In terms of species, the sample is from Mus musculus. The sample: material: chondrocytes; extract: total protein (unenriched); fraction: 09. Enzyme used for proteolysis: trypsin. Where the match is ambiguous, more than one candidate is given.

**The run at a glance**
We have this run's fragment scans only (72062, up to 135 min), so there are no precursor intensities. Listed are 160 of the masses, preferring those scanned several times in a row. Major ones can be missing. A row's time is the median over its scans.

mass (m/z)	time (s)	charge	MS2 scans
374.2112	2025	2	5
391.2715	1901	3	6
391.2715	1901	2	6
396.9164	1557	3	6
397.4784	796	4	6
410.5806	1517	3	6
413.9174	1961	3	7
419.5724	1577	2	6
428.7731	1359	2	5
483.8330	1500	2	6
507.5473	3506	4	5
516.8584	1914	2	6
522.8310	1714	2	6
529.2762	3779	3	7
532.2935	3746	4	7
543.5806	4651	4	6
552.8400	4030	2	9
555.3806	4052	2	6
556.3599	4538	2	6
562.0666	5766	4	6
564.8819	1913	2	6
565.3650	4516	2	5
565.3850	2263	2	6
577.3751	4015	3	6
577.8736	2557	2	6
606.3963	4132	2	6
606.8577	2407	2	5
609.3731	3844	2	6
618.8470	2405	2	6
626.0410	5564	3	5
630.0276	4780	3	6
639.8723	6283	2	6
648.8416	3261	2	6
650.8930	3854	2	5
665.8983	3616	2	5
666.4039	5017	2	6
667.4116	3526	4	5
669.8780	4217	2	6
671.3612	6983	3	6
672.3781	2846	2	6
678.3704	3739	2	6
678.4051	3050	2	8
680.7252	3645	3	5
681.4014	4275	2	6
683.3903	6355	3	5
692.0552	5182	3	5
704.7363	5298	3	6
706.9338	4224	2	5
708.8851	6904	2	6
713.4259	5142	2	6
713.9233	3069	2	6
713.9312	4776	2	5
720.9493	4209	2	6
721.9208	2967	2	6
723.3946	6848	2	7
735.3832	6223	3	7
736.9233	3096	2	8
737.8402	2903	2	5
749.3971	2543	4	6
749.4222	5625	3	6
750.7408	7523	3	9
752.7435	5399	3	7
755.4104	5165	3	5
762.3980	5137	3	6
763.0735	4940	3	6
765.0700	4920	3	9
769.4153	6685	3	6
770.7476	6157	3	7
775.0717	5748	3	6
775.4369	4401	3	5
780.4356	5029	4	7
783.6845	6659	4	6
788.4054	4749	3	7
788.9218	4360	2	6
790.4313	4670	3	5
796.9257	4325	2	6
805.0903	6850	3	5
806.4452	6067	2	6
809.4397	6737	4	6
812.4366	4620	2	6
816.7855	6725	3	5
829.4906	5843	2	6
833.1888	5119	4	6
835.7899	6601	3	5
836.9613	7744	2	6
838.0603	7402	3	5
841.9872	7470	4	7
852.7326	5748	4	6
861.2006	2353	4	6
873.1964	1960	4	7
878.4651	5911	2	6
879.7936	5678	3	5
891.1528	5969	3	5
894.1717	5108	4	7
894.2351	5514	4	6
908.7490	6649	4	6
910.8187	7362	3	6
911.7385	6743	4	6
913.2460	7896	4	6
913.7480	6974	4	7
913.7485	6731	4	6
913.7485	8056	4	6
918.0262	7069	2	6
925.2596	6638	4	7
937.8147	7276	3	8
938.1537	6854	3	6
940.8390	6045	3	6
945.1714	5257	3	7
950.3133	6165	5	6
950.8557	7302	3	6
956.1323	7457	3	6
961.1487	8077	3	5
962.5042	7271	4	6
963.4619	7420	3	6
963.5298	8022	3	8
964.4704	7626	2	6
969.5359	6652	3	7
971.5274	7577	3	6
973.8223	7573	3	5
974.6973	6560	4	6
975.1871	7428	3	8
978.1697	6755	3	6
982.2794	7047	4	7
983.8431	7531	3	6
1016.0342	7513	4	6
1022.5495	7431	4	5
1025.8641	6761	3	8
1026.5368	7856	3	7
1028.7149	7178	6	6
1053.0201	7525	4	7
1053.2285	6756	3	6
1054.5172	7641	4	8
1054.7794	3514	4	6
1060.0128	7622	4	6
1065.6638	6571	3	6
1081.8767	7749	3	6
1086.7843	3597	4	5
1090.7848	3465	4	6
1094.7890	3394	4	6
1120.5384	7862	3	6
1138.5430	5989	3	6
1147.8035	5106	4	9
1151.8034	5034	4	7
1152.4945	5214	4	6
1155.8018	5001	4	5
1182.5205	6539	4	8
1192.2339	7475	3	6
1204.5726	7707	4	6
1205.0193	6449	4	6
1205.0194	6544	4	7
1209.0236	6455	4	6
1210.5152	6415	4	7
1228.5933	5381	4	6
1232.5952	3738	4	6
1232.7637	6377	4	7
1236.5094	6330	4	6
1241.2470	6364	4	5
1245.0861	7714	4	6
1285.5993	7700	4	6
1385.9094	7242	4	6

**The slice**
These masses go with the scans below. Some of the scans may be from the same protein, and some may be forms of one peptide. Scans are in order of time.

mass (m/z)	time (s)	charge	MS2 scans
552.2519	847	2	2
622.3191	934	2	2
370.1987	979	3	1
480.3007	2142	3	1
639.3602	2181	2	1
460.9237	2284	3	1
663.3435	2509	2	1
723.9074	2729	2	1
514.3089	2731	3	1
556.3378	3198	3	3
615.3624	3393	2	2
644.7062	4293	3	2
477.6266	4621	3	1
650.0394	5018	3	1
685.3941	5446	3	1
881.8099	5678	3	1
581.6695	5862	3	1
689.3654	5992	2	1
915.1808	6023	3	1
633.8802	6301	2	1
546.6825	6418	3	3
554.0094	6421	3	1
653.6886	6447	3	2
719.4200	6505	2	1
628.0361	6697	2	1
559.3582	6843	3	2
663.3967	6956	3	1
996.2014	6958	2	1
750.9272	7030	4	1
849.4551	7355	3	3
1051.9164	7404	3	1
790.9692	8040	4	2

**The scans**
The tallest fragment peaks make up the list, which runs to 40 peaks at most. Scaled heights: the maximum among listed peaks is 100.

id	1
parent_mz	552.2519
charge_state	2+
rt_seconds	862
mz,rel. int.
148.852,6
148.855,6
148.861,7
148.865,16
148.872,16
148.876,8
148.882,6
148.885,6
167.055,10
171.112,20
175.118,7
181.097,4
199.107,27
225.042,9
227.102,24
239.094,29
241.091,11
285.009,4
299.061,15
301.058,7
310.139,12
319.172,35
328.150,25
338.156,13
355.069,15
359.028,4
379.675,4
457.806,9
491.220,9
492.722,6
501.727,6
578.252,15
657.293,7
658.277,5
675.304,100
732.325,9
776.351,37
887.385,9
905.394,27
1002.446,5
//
Fragment annotation:
y(1) +R 175.118
y(3) +GS 319.172
y(5) +GD 491.220
y(6) +S 578.252
y(7) +P 675.304
y(7)++ 338.156
y(8) +T 776.351
y(9) +E 905.394
y(10) +P 1002.446
y(10)++ 501.727
b(2) +TP 199.107
b(3) +E 328.150
y(7)-H2O 657.293
y(7)-NH3 658.277
y(8)-H2O++ 379.675
y(9)-H2O 887.385
y(10)-H2O++ 492.722
b(2)-H2O 181.097
b(3)-H2O 310.139
a(2) 171.112
PE internal 227.102
Ranking:
#1 TPETPSGDGSR	confident
Protein: TRIO and F-actin-binding protein (Triobp, Q99KW3)

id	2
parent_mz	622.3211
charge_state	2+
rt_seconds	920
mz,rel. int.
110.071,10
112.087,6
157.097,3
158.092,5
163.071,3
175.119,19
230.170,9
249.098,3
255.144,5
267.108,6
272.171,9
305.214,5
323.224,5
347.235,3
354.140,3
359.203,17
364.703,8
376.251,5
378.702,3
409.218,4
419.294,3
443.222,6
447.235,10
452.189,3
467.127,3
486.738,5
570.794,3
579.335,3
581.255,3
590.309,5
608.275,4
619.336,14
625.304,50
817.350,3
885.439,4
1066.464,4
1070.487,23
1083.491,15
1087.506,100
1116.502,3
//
Fragment annotation:
y(1) +R 175.119
y(2) +P 272.171
y(3) +S 359.203
y(5) +HE 625.304
b(1) +[TMTpro]-A 376.251
b(3) +QD 619.336
b(4)++ +H 378.702
b(5) +E 885.439
b(5)++ 443.222
b(6)++ +S 486.738
y(1)-NH3 158.092
y(2)-NH3 255.144
y(5)-NH3 608.275
HES internal 354.140
imm H 110.071
imm R-NH3 112.087
tag ion 305.214
Ranking:
#1 [TMTpro]-AQDHESPR	confident
Protein: a variant or close relative of Sorbin and SH3 domain-containing protein 2 (Sorbs2, Q3UTJ2)

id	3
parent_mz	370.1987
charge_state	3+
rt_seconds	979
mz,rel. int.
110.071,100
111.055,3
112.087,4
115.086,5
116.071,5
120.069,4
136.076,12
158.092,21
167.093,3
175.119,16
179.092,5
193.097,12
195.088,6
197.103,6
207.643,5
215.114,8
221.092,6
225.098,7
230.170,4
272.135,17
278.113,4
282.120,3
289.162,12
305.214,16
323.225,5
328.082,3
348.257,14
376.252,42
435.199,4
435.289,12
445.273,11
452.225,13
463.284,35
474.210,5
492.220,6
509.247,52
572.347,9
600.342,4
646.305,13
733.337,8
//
Fragment annotation:
y(1) +R 175.119
y(3) +GG 289.162
y(4) +Y 452.225
y(5) +G 509.247
y(6) +H 646.305
y(7) +S 733.337
b(1) +[TMTpro]-A 376.252
b(2) +S 463.284
b(3) +H 600.342
y(1)-NH3 158.092
y(2)-NH3 215.114
y(3)-NH3 272.135
y(4)-NH3 435.199
y(5)-NH3 492.220
b(2)-H2O 445.273
a(1) 348.257
a(2) 435.289
a(3) 572.347
HG-CO internal 167.093
GY-CO internal 193.097
HG internal 195.088
SH-CO internal 197.103
GY internal 221.092
SH internal 225.098
GYG internal 278.113
SHG internal 282.120
imm H 110.071
imm R-NH3 112.087
imm Y 136.076
tag ion 305.214
Ranking:
#1 [TMTpro]-ASHGYGGR	confident
Protein: Hematopoietic lineage cell-specific protein (Hcls1, P49710)

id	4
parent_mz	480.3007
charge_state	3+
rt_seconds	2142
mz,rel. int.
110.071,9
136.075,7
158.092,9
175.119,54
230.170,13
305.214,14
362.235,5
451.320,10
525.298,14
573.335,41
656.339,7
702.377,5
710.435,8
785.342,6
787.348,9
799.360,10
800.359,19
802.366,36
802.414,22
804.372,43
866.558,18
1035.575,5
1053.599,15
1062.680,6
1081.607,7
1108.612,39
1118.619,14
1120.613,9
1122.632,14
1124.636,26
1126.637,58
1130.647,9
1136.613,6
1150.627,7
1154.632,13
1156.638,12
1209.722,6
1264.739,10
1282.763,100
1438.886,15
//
Fragment annotation:
y(1) +R 175.119
y(5) 573.335
y(6) +E 702.377
b(2) +[TMTpro]-K[TMTpro]E 866.558
b(4) +PV 1062.680
y(1)-NH3 158.092
p 1438.886
tag ion 305.214
Ranking:
#1 [TMTpro]-K[TMTpro]EPVTTR	confident
Protein: Keratin, type I cytoskeletal 17 (Krt17, Q9QWL7) (or a close relative), a common contaminant

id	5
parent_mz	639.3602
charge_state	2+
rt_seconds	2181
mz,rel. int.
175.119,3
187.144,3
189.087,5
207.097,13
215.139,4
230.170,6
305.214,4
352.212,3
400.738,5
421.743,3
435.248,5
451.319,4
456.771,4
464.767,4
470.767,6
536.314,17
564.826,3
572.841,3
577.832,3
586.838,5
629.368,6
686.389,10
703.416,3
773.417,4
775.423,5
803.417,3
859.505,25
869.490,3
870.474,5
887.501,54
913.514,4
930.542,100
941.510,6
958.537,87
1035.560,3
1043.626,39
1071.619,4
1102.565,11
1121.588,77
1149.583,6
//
Fragment annotation:
y(2) +TS 207.097
b(5) 703.416
b(5)++ 352.212
b(6)++ +P 400.738
b(7) +S 887.501
b(8) +A 958.537
b(9) +I 1071.619
b(9)++ 536.314
b(10)++ +T 586.838
y(2)-H2O 189.087
b(4)-NH3 629.368
b(5)-NH3 686.389
b(7)-H2O 869.490
b(7)-NH3 870.474
b(7)-H2O++ 435.248
b(8)-NH3 941.510
b(8)-H2O++ 470.767
b(10)-H2O++ 577.832
a(7) 859.505
a(8) 930.542
a(9) 1043.626
IT-CO internal 187.144
IT internal 215.139
tag ion 305.214
Ranking:
#1 [TMTpro]-RGGAGPSAITS	confident
Protein: Phospholipid scramblase 3 (Plscr3, Q9JIZ9)

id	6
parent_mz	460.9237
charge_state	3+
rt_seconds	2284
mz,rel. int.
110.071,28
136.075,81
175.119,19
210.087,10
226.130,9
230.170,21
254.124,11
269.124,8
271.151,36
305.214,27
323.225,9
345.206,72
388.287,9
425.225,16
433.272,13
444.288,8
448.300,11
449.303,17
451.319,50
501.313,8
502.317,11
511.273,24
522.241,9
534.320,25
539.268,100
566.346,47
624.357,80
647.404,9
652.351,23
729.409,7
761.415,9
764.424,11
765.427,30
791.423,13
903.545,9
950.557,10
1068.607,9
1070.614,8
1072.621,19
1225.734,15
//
Fragment annotation:
y(1) +K[TMTpro] 451.319
y(2) +D 566.346
y(3) +Y 729.409
b(2) +RN 271.151
b(4) +PG 425.225
b(5) +N 539.268
b(6) +L 652.351
b(2)-NH3 254.124
b(5)-NH3 522.241
a(5) 511.273
a(6) 624.357
NPG internal 269.124
imm Y 136.075
tag ion 305.214
Ranking:
#1 RNPGNLYDK[TMTpro]	confident
Protein: Dolichyl-diphosphooligosaccharide--protein glycosyltransferase subunit STT3B (Stt3b, Q3TDQ1)

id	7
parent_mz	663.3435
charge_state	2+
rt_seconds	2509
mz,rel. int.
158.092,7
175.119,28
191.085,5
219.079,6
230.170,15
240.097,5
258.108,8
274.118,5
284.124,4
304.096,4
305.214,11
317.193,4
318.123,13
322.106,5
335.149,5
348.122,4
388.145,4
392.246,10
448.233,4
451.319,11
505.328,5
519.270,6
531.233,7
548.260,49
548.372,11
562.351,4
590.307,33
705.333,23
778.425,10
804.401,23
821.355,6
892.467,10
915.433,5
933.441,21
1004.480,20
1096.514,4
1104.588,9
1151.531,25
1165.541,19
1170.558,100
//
Fragment annotation:
y(1) +R 175.119
y(2) +C[Carbamidomethyl] 335.149
y(4) +NV 548.260
y(7) +GTD 821.355
b(1) +[TMTpro]-S 392.246
b(2) +I 505.328
b(3) +G 562.351
b(5) +TD 778.425
b(6) +N 892.467
y(1)-NH3 158.092
y(2)-NH3 318.123
y(4)-NH3 531.233
GTDN internal 388.145
tag ion 305.214
Ranking:
#1 [TMTpro]-SIGTDNVC[Carbamidomethyl]R	confident
Protein: Importin-11 (Ipo11, Q8K2V6)

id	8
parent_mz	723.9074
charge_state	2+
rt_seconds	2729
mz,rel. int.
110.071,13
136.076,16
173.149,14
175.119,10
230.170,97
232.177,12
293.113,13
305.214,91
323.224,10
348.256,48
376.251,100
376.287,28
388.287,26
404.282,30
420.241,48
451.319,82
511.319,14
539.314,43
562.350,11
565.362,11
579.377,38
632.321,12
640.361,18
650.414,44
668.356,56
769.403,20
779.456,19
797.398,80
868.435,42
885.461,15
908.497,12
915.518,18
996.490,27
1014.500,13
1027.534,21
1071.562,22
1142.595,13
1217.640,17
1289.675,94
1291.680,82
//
Fragment annotation:
y(1) +K[TMTpro] 451.319
y(2) +Q 579.377
y(3) +A 650.414
y(4) +E 779.456
y(5) +E 908.497
y(6) +Y 1071.562
b(1) +[TMTpro]-A 376.251
b(2) +Y 539.314
b(3) +E 668.356
b(4) +E 797.398
b(5) +A 868.435
b(6) +Q 996.490
y(2)-NH3 562.350
a(1) 348.256
a(2) 511.319
a(3) 640.361
a(4) 769.403
YE internal 293.113
imm Y 136.076
tag ion 305.214
Ranking:
#1 [TMTpro]-AYEEAQK[TMTpro]	confident
Protein: Pre-mRNA-splicing factor ATP-dependent RNA helicase DHX16 (Dhx16, Q921Y1)

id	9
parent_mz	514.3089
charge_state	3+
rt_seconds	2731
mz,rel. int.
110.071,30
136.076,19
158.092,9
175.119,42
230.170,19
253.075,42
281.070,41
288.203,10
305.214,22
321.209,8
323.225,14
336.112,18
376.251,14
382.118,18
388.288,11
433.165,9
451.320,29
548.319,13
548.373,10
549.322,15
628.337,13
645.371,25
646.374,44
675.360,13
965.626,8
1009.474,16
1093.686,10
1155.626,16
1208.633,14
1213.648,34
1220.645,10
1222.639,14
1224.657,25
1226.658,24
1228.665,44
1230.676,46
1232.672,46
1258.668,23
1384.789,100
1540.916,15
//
Fragment annotation:
y(1) +R 175.119
y(2) +L 288.203
y(5) +VQC[Carbamidomethyl] 675.360
b(3) +[TMTpro]-K[TMTpro]EV 965.626
b(4) +Q 1093.686
y(1)-NH3 158.092
p 1540.916
tag ion 305.214
Ranking:
#1 [TMTpro]-K[TMTpro]EVQC[Carbamidomethyl]LR	fairly confident
Protein: TRIO and F-actin-binding protein (Triobp, Q99KW3)

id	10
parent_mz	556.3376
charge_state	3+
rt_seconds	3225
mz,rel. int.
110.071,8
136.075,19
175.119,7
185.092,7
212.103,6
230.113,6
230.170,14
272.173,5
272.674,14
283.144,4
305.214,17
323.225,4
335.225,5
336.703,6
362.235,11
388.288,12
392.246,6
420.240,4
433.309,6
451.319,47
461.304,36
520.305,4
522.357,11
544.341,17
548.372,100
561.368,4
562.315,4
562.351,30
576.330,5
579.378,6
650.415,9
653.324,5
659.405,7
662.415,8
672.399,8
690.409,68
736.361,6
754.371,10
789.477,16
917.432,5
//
Fragment annotation:
y(1) +K[TMTpro] 451.319
y(2) +P 548.372
b(1) +[TMTpro]-G 362.235
b(2) +V 461.304
b(3) +T 562.351
b(4) +Q 690.409
b(5) +V 789.477
y(3)-NH3 659.405
b(3)-H2O 544.341
b(4)-H2O 672.399
a(2) 433.309
a(4) 662.415
TQ-H2O internal 212.103
TQ internal 230.113
tag ion 305.214
Ranking:
#1 [TMTpro]-GVTQVTTQPK[TMTpro]	confident
Protein: mRNA-capping enzyme (Rngtt, O55236)

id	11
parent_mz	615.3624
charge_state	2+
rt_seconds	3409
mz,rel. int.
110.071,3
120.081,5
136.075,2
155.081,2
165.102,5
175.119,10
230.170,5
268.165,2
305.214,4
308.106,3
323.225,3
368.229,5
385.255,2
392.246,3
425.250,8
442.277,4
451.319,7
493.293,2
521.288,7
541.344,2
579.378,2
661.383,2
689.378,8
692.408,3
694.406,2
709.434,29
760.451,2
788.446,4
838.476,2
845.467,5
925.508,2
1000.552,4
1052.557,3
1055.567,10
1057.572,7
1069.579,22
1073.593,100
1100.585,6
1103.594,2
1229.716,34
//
Fragment annotation:
y(1) +R 175.119
y(3) +PL 385.255
y(4) +G 442.277
y(5) +V 541.344
y(7) +PA 709.434
y(8) +E 838.476
b(1) +[TMTpro]-S 392.246
b(2) +E 521.288
b(4) +PA 689.378
b(5) +V 788.446
b(6) +G 845.467
y(3)-NH3 368.229
y(4)-NH3 425.250
y(7)-NH3 692.408
a(2) 493.293
a(4) 661.383
a(5) 760.451
p 1229.716
PAV internal 268.165
tag ion 305.214
Ranking:
#1 [TMTpro]-SEPAVGPLR	confident
Protein: Sorbin and SH3 domain-containing protein 2 (Sorbs2, Q3UTJ2)

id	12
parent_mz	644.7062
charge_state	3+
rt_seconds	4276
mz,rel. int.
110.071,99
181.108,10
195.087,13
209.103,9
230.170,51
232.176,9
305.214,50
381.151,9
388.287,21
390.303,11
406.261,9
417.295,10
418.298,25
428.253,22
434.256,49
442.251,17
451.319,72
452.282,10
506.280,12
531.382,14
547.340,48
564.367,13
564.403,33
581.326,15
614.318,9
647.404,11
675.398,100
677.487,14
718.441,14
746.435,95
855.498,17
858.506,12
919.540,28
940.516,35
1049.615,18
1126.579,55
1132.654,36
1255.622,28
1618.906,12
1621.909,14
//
Fragment annotation:
y(1) +K[TMTpro] 451.319
y(2) +L 564.403
y(3) +L 677.487
y(7) 1049.615
b(1) +[TMTpro]-E 434.256
b(2) +L 547.340
b(3) +Q 675.398
b(4) +A 746.435
b(5)++ +H 442.251
b(6) +G 940.516
b(7)++ +A 506.280
b(8) +D 1126.579
b(9) +E 1255.622
a(1) 406.261
a(3) 647.404
a(4) 718.441
AH-CO internal 181.108
HG internal 195.087
AH internal 209.103
HGAD internal 381.151
imm H 110.071
tag ion 305.214
Ranking:
#1 [TMTpro]-ELQAHGADELLK[TMTpro]	confident
Protein: Actin-related protein 2/3 complex subunit 2 (Arpc2, Q9CVB6)

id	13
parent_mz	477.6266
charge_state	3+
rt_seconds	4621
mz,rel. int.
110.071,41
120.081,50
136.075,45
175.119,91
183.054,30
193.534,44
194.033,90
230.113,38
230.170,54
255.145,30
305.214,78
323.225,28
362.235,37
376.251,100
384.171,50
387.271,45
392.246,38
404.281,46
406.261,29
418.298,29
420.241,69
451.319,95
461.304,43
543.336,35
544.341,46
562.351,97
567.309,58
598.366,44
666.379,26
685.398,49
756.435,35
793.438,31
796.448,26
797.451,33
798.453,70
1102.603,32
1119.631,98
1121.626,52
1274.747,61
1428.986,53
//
Fragment annotation:
y(1) +R 175.119
y(6) 598.366
y(7) +S 685.398
y(8) +A 756.435
b(1) +[TMTpro]-G 362.235
b(2) +V 461.304
b(3) +T 562.351
y(2)-NH3 255.145
b(3)-H2O 544.341
tag ion 305.214
Ranking:
#1 [TMTpro]-GVTIASGGVLPR	confident
Protein: Core histone macro-H2A.2 (Macroh2a2, Q8CCK0)

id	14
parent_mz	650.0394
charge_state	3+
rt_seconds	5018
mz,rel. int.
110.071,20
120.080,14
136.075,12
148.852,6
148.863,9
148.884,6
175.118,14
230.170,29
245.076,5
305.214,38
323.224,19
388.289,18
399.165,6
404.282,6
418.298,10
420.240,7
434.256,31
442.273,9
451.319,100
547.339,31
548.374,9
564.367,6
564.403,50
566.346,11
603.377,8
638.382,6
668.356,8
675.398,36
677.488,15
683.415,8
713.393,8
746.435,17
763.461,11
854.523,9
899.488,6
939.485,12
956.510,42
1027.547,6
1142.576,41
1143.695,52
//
Compared with scan 12, the neutral mass is about 16.00 Da heavier. Shared peaks include scan 12's b(1), b(2), b(3), b(4), y(1), y(2) and y(3). Moved by the same mass: scan 12's b(6) to 956.510, b(8) to 1142.576.
Fragment annotation:
y(1) +K[TMTpro] 451.319
y(2) +L 564.403
y(3) +L 677.488
b(1) +[TMTpro]-E 434.256
b(2) +L 547.339
b(3) +Q 675.398
b(4) +A 746.435
b(5) +H[Oxidation] 899.488
b(6) +G 956.510
b(7) +A 1027.547
b(8) +D 1142.576
b(6)-NH3 939.485
DE internal 245.076
imm H 110.071
tag ion 305.214
Ranking:
#1 [TMTpro]-ELQAH[Oxidation]GADELLK[TMTpro]	fairly confident
Protein: Actin-related protein 2/3 complex subunit 2 (Arpc2, Q9CVB6)

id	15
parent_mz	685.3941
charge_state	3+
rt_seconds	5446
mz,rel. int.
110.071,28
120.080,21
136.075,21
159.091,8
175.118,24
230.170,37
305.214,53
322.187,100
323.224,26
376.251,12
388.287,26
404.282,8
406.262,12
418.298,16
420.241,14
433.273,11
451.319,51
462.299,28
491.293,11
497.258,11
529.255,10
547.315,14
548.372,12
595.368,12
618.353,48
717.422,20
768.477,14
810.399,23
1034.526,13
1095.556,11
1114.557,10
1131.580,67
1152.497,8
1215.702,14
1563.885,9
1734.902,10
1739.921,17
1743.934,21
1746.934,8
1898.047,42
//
Fragment annotation:
y(1) +R 175.118
y(2) +F 322.187
y(9) 1034.526
y(10) +P 1131.580
y(11) +K[TMTpro] 1563.885
b(1) +[TMTpro]-W 491.293
b(2)++ +K[TMTpro] 462.299
y(10)-NH3 1114.557
imm F 120.080
imm W 159.091
tag ion 305.214
Ranking:
#1 [TMTpro]-WK[TMTpro]PPSLNSVDFR	fairly confident
Protein: mRNA-capping enzyme (Rngtt, O55236)

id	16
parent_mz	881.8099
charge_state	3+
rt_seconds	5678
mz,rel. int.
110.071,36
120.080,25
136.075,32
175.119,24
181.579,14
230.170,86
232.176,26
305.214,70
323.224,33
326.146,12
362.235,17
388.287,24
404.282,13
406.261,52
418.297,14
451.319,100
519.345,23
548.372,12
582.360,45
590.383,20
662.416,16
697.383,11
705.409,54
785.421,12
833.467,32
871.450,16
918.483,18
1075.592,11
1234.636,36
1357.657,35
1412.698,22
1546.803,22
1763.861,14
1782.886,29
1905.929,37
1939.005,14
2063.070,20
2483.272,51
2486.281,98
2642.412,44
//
Fragment annotation:
y(1) +K[TMTpro] 451.319
y(2) +M 582.360
y(3) +D 697.383
y(5) +SS 871.450
y(14) 1939.005
b(1) +[TMTpro]-T 406.261
b(2) +L 519.345
b(3) +A 590.383
b(4) +D 705.409
b(5) +Q 833.467
b(7) +LE 1075.592
b(11) 1546.803
tag ion 305.214
Ranking:
#1 [TMTpro]-TLADQLEGREELLSSDMK[TMTpro]	confident
Protein: Ribosomal oxygenase 2 (Riox2, Q8CD15)

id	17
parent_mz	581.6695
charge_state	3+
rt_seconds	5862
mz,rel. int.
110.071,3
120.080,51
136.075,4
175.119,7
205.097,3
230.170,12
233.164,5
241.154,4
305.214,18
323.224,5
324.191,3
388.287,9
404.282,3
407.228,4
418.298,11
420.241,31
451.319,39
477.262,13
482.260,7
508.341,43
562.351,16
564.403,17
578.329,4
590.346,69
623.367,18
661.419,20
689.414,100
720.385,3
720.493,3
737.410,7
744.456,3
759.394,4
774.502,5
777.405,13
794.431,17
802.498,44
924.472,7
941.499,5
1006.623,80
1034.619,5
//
Fragment annotation: -
Ranking: no confident match

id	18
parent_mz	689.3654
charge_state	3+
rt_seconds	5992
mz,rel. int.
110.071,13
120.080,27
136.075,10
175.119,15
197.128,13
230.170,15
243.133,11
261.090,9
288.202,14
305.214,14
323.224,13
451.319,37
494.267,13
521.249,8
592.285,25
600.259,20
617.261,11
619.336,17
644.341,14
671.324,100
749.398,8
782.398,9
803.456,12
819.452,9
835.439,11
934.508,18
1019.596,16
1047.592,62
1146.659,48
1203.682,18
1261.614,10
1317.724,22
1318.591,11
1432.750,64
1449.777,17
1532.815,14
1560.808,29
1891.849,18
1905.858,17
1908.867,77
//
Fragment annotation: -
Ranking: no confident match

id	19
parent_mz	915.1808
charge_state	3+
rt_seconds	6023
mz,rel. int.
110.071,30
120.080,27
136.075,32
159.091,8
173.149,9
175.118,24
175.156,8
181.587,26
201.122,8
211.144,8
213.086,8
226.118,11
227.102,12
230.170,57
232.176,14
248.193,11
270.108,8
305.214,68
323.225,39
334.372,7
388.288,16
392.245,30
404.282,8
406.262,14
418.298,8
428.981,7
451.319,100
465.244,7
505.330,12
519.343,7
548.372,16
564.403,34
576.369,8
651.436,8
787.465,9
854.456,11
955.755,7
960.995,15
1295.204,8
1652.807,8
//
Fragment annotation: -
Ranking: no peptide assigned

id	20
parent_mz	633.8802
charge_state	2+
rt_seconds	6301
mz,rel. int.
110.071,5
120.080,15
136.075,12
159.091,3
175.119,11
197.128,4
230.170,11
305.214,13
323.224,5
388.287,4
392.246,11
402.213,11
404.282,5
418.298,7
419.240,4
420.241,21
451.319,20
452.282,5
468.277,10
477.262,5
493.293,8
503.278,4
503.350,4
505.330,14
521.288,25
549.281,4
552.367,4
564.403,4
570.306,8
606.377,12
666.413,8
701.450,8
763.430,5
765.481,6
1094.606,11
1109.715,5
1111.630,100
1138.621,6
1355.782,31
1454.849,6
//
Fragment annotation:
y(1) +R 175.119
y(3) +PF 419.240
b(1) +[TMTpro]-S 392.246
b(2) +L 505.330
b(4) +PV 701.450
y(3)-NH3 402.213
y(4)-NH3 549.281
imm F 120.080
tag ion 305.214
Ranking:
#1 [TMTpro]-SLPVFPFR	leaning
Protein: Pre-mRNA-splicing factor ATP-dependent RNA helicase DHX16 (Dhx16, Q921Y1), if the peptide is right

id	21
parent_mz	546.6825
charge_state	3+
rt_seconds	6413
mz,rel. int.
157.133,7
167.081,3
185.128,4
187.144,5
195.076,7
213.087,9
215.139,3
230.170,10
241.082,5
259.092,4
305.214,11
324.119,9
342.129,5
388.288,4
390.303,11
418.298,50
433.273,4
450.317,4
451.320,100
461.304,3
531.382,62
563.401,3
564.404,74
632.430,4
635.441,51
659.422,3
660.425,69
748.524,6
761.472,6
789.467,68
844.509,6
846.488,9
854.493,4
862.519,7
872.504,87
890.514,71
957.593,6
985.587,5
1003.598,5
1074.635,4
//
Fragment annotation:
y(1) +K[TMTpro] 451.320
y(2) +L 564.404
y(3) +A 635.441
y(4) +L 748.524
b(1) +[TMTpro]-I 418.298
b(2) +I 531.382
b(3) +E 660.425
b(4) +E 789.467
b(5) +T 890.514
b(6) +L 1003.598
b(7) +A 1074.635
b(5)-H2O 872.504
b(6)-H2O 985.587
a(1) 390.303
a(3) 632.430
a(4) 761.472
a(5) 862.519
LA-CO internal 157.133
LA internal 185.128
TL-CO internal 187.144
TL internal 215.139
EE-H2O internal 241.082
EE internal 259.092
tag ion 305.214
Ranking:
#1 [TMTpro]-IIEETLALK[TMTpro]	confident
Protein: Actin-related protein 2/3 complex subunit 2 (Arpc2, Q9CVB6)

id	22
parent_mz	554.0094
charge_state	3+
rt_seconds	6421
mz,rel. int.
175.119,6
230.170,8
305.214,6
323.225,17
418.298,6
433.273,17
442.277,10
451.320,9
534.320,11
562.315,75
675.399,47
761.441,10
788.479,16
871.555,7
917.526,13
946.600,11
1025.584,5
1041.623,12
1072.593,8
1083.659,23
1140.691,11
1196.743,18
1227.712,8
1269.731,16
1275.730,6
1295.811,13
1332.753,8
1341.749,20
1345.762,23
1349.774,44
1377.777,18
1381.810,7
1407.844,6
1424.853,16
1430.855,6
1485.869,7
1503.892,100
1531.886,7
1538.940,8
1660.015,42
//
Fragment annotation: -
Ranking: no reliable match

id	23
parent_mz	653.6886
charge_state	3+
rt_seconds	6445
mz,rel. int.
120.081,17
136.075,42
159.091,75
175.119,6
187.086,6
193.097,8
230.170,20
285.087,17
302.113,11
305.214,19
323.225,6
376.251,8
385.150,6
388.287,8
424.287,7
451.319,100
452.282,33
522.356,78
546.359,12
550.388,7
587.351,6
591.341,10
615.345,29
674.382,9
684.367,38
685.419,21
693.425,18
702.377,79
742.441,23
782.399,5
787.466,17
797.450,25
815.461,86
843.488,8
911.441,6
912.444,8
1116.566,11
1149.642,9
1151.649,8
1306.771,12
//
Fragment annotation:
y(1) +K[TMTpro] 451.319
y(2) +A 522.356
y(3) +Y 685.419
y(4) +G 742.441
y(5) +T 843.488
b(1) +[TMTpro]-F 452.282
b(2) +Y 615.345
b(3) +S 702.377
b(4) +L 815.461
b(6) +WD 1116.566
b(3)-H2O 684.367
b(4)-H2O 797.450
a(1) 424.287
a(2) 587.351
a(3) 674.382
a(4) 787.466
WD internal 302.113
imm F 120.081
imm Y 136.075
imm W 159.091
tag ion 305.214
Ranking:
#1 [TMTpro]-FYSLWDTGYAK[TMTpro]	confident
Protein: Dolichyl-diphosphooligosaccharide--protein glycosyltransferase subunit STT3B (Stt3b, Q3TDQ1)

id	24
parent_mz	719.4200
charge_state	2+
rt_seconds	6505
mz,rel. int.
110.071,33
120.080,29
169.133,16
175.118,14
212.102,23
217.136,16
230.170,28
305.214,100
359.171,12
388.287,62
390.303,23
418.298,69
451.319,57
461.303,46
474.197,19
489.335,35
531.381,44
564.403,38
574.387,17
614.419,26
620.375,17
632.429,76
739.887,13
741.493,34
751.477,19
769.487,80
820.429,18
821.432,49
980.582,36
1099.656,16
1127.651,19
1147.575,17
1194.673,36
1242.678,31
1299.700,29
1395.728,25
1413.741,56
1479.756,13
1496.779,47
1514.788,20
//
Fragment annotation: -
Ranking: none found

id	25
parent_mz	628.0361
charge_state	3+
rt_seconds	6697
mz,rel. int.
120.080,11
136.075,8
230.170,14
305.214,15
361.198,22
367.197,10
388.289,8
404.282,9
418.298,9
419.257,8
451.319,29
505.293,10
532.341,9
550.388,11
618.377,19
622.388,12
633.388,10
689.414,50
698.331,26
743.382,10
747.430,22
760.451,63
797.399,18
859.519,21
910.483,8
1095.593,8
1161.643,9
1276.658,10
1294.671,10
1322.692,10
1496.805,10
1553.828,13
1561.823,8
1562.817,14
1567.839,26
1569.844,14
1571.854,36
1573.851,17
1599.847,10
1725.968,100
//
Fragment annotation:
y(1) +K[TMTpro] 451.319
y(7) 1161.643
b(1) +[TMTpro]-V 404.282
imm F 120.080
imm Y 136.075
tag ion 305.214
Ranking:
#1 [TMTpro]-VGIFPISYVEK[TMTpro] + a sodium ion in place of a proton (+21.982 Da) (site open)	doubtful
#2 [TMTpro]-LEAQTNISNRK[TMTpro]	doubtful
Protein: Sorbin and SH3 domain-containing protein 2 (Sorbs2, Q3UTJ2), if the peptide is right

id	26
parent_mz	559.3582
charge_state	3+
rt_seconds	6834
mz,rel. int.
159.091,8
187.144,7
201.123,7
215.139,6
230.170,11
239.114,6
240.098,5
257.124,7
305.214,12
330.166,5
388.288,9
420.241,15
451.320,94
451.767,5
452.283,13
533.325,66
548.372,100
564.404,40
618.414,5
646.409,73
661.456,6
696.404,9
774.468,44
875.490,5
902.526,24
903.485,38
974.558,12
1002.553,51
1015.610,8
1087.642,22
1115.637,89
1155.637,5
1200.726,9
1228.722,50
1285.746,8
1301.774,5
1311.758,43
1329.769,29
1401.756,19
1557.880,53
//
Fragment annotation:
y(1) +K[TMTpro] 451.320
y(2) +P 548.372
y(3) +L 661.456
b(1) +[TMTpro]-D 420.241
b(2) +L 533.325
b(3) +L 646.409
b(4) +Q 774.468
b(5) +Q 902.526
b(6) +L 1015.610
a(3) 618.414
QQ internal 257.124
QLLP internal 452.283
tag ion 305.214
Ranking:
#1 [TMTpro]-DLLQQLLPK[TMTpro]	confident
Protein: General transcription factor IIH subunit 1 (Gtf2h1, Q9DBA9)
Another precursor seems to contribute: [TMTpro]-RESPEVLLTLDILK[TMTpro], 4+, precursor 559.35. Ions: y(2) 564.404, b(5) 903.485, b(6) 1002.553, b(7) 1115.637, b(8) 1228.722, b(9) 1329.769, b(11) 1557.880

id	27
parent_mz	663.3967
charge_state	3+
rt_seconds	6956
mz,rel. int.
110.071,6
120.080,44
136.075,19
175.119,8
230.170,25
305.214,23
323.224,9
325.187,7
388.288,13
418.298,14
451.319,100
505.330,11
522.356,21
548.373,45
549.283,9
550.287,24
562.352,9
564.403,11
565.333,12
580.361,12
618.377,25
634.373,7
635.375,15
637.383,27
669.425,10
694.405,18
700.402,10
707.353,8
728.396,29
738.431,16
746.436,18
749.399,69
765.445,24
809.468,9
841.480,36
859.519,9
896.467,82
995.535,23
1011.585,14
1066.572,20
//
Fragment annotation:
y(1) +K[TMTpro] 451.319
y(2) +A 522.356
y(3) +D 637.383
y(4) +G 694.405
b(2) +[TMTpro]-M[Oxidation]L 565.333
b(3) +Y 728.396
b(4) +L 841.480
b(6) +IG 1011.585
y(2)-NH3 505.330
a(3) 700.402
imm Y 136.075
tag ion 305.214
Ranking:
#1 [TMTpro]-M[Oxidation]LYLIGLGLGDAK[TMTpro]	confident
Protein: Diphthine methyl ester synthase (Dph5, Q9CWQ0)

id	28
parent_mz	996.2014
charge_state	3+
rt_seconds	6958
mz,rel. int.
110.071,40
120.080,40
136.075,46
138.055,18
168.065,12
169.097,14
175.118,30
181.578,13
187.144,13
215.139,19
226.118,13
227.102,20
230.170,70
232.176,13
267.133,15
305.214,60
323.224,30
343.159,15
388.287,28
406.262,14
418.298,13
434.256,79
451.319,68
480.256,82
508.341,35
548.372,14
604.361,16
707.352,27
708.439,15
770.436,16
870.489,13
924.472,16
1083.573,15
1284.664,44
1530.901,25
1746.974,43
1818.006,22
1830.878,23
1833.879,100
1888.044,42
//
Fragment annotation:
y(2) +TF 267.133
b(1) +[TMTpro]-E 434.256
b(5) 870.489
b(7)++ +LK[TMTpro] 708.439
b(8) +D 1530.901
b(10) +TD 1746.974
b(11) +A 1818.006
a(1) 406.262
DNI internal 343.159
imm F 120.080
imm Y 136.075
tag ion 305.214
Ranking:
#1 [TMTpro]-EPPLELK[TMTpro]DTDAAVGDNIGYITF	fairly confident
Protein: Actin-related protein 2/3 complex subunit 2 (Arpc2, Q9CVB6)

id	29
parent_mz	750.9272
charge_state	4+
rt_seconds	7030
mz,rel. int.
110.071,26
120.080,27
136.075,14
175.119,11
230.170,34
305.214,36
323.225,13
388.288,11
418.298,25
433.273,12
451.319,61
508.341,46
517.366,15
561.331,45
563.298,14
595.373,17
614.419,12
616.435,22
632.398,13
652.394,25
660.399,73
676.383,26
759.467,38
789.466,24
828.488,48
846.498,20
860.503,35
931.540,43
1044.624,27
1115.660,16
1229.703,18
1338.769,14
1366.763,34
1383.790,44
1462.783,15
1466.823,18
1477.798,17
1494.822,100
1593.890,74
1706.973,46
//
Fragment annotation:
y(1) +K[TMTpro] 451.319
y(2) +G 508.341
y(3) +S 595.373
y(4) +G 652.394
b(2) +[TMTpro]-EE 563.298
b(3) +L 676.383
b(4) +L 789.466
b(5) +A 860.503
b(6) +A 931.540
b(7) +I 1044.624
b(8) +A 1115.660
b(9) +N 1229.703
b(10) +H 1366.763
b(11) +Q 1494.822
b(12) +V 1593.890
b(13) +L 1706.973
b(11)-NH3 1477.798
a(10) 1338.769
a(11) 1466.823
imm H 110.071
tag ion 305.214
Ranking:
#1 [TMTpro]-EELLAAIANHQVLIIEGETGSGK[TMTpro]	confident
Protein: Pre-mRNA-splicing factor ATP-dependent RNA helicase DHX16 (Dhx16, Q921Y1)

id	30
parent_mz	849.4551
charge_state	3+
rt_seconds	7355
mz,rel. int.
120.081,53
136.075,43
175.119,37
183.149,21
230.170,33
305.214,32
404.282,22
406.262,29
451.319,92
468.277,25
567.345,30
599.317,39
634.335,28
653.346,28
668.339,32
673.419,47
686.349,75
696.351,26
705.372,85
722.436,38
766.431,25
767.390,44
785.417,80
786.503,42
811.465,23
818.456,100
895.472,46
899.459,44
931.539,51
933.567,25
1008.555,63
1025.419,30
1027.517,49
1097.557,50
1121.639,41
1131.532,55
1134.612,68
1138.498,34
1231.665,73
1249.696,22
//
Fragment annotation:
y(1) +R 175.119
y(5) 653.346
y(6) +I 766.431
y(7) +E 895.472
y(8) +L 1008.555
y(9) +L 1121.639
y(10) +Q 1249.696
b(1) +[TMTpro]-Y 468.277
b(2) +M 599.317
b(3) +S 686.349
b(4) +V 785.417
b(5) +N 899.459
b(6) +Q 1027.517
b(3)-H2O 668.339
imm Y 136.075
tag ion 305.214
Ranking:
#1 [TMTpro]-YMSVNQAAQQLLEIVQNHR	confident
Protein: Diphthine methyl ester synthase (Dph5, Q9CWQ0)
Another precursor seems to contribute: [TMTpro]-EAEALLQSMGLTTDSPIVPPPMSPSSK[TMTpro], 4+, precursor 848.70. Ions: y(1) 451.319, b(3) 634.335, b(4) 705.372, y(4) 722.436, b(5) 818.456, b(6) 931.539, y(8) 1134.612, y(9) 1231.665

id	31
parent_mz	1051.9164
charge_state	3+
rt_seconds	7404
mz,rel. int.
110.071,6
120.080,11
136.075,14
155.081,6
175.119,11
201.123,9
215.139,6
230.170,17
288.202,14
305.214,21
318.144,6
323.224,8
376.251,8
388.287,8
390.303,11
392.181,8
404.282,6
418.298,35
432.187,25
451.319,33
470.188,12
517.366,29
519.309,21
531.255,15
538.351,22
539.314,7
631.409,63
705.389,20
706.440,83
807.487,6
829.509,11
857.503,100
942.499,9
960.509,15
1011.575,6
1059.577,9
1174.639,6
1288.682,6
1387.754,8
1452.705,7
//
Fragment annotation:
y(1) +K[TMTpro] 451.319
y(2) +S 538.351
y(4) +PA 706.440
b(1) +[TMTpro]-L 418.298
b(2) +V 517.366
b(3) +N 631.409
b(5) +PE 857.503
b(7) +PG 1011.575
b(8) +Y 1174.639
b(9) +N 1288.682
b(10) +V 1387.754
a(1) 390.303
a(5) 829.509
PG internal 155.081
SL internal 201.123
PGY internal 318.144
LYD internal 392.181
PGYN internal 432.187
PGYNV internal 531.255
imm Y 136.075
tag ion 305.214
Ranking:
#1 [TMTpro]-LVNPEPGYNVSLLYDLENLPASK[TMTpro]	confident
Protein: Actin-related protein 2/3 complex subunit 2 (Arpc2, Q9CVB6)

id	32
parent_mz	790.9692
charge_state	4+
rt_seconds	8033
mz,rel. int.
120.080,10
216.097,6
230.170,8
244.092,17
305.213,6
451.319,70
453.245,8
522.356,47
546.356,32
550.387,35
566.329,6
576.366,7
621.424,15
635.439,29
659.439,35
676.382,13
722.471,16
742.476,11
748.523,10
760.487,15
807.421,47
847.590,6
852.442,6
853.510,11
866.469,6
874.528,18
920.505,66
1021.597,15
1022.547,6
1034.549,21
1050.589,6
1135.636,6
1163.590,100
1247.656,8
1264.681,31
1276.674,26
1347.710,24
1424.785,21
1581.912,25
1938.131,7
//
Fragment annotation:
y(1) +K[TMTpro] 451.319
y(2) +A 522.356
y(3) +I 635.439
y(4) +L 748.523
y(5) +V 847.590
b(3) +[TMTpro]-AGL 546.356
b(4) +I 659.439
b(5) +T 760.487
b(6) +N 874.528
b(7) +F 1021.597
b(8) +N 1135.636
b(9) +E 1264.681
b(5)-H2O 742.476
b(9)-NH3 1247.656
TN internal 216.097
NE internal 244.092
PINQ internal 453.245
PINQI internal 566.329
imm F 120.080
tag ion 305.213
Ranking:
#1 [TMTpro]-AGLITNFNEPINQIATQIAVLIAK[TMTpro]	confident
Protein: Importin-11 (Ipo11, Q8K2V6)
Another precursor seems to contribute: [TMTpro]-LEEMINELAVAMTAVK[TMTpro], 3+, precursor 790.78. Ions: y(2) 550.387, y(3) 621.424, b(3) 676.382, y(4) 722.471, b(4) 807.421, y(5) 853.510, b(5) 920.505, b(6) 1034.549, b(7) 1163.590, b(8) 1276.674, b(9) 1347.710

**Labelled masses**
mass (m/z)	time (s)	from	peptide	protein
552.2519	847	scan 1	TPETPSGDGSR	Triobp
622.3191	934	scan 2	[TMTpro]-AQDHESPR	a variant or close relative of Sorbs2
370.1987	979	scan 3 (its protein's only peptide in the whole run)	[TMTpro]-ASHGYGGR	Hcls1 (rests on one peptide)
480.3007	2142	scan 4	[TMTpro]-K[TMTpro]EPVTTR	Krt17 (or a close relative), a contaminant
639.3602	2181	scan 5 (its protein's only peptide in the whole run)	[TMTpro]-RGGAGPSAITS	Plscr3 (rests on one peptide)
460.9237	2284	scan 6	RNPGNLYDK[TMTpro]	Stt3b
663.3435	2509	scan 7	[TMTpro]-SIGTDNVC[Carbamidomethyl]R	Ipo11
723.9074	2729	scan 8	[TMTpro]-AYEEAQK[TMTpro]	Dhx16
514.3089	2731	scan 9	[TMTpro]-K[TMTpro]EVQC[Carbamidomethyl]LR	Triobp
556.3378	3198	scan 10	[TMTpro]-GVTQVTTQPK[TMTpro]	Rngtt
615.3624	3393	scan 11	[TMTpro]-SEPAVGPLR	Sorbs2
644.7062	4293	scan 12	[TMTpro]-ELQAHGADELLK[TMTpro]	Arpc2
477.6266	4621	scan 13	[TMTpro]-GVTIASGGVLPR	Macroh2a2
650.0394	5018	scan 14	[TMTpro]-ELQAH[Oxidation]GADELLK[TMTpro]	Arpc2
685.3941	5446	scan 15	[TMTpro]-WK[TMTpro]PPSLNSVDFR	Rngtt
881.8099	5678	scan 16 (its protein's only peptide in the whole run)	[TMTpro]-TLADQLEGREELLSSDMK[TMTpro]	Riox2 (rests on one peptide)
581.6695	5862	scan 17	unknown	-
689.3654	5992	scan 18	unknown	-
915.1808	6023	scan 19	unknown	-
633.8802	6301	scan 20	[TMTpro]-SLPVFPFR (uncertain)	Dhx16, if the peptide is right
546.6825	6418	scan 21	[TMTpro]-IIEETLALK[TMTpro]	Arpc2
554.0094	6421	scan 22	unknown	-
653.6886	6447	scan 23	[TMTpro]-FYSLWDTGYAK[TMTpro]	Stt3b
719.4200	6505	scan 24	unknown	-
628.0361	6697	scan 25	[TMTpro]-VGIFPISYVEK[TMTpro] with a sodium ion in place of a proton (+21.982 Da) (unlocalised) (only a guess)	Sorbs2, if the peptide is right
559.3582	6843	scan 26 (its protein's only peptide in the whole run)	[TMTpro]-DLLQQLLPK[TMTpro]	Gtf2h1 (rests on one peptide)
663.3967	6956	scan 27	[TMTpro]-M[Oxidation]LYLIGLGLGDAK[TMTpro]	Dph5
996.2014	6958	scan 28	[TMTpro]-EPPLELK[TMTpro]DTDAAVGDNIGYITF	Arpc2
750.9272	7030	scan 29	[TMTpro]-EELLAAIANHQVLIIEGETGSGK[TMTpro]	Dhx16
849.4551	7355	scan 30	[TMTpro]-YMSVNQAAQQLLEIVQNHR	Dph5
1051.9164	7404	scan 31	[TMTpro]-LVNPEPGYNVSLLYDLENLPASK[TMTpro]	Arpc2
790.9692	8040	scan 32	[TMTpro]-AGLITNFNEPINQIATQIAVLIAK[TMTpro]	Ipo11

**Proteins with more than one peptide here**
- Scans 1 and 9: 2 peptides of TRIO and F-actin-binding protein (Triobp, Q99KW3). These scans cover residues 1647-1657 and 1948-1954 of its 2014 residues.
- Scans 2 and 11: 2 peptides of Sorbin and SH3 domain-containing protein 2 (Sorbs2, Q3UTJ2) or of its close relatives. Scan 25 may belong here too.
- Scans 6 and 23: 2 peptides of Dolichyl-diphosphooligosaccharide--protein glycosyltransferase subunit STT3B (Stt3b, Q3TDQ1). These scans cover residues 381-391 and 502-510 of its 823 residues.
- Scans 7 and 32: 2 peptides of Importin-11 (Ipo11, Q8K2V6). These scans cover residues 92-115 and 255-263 of its 975 residues.
- Scans 8 and 29: 2 peptides of Pre-mRNA-splicing factor ATP-dependent RNA helicase DHX16 (Dhx16, Q921Y1). These scans cover residues 207-213 and 409-431 of its 1044 residues. Scan 20 may belong here too.
- Scans 10 and 15: 2 peptides of mRNA-capping enzyme (Rngtt, O55236). These scans cover residues 240-249 and 459-470 of its 597 residues.
- Scans 12, 14, 21, 28 and 31: 4 peptides of Actin-related protein 2/3 complex subunit 2 (Arpc2, Q9CVB6). These scans cover residues 10-18, 66-77, 84-106 and 204-225 of its 300 residues.
- Scans 27 and 30: 2 peptides of Diphthine methyl ester synthase (Dph5, Q9CWQ0). These scans cover residues 1-13 and 187-205 of its 281 residues.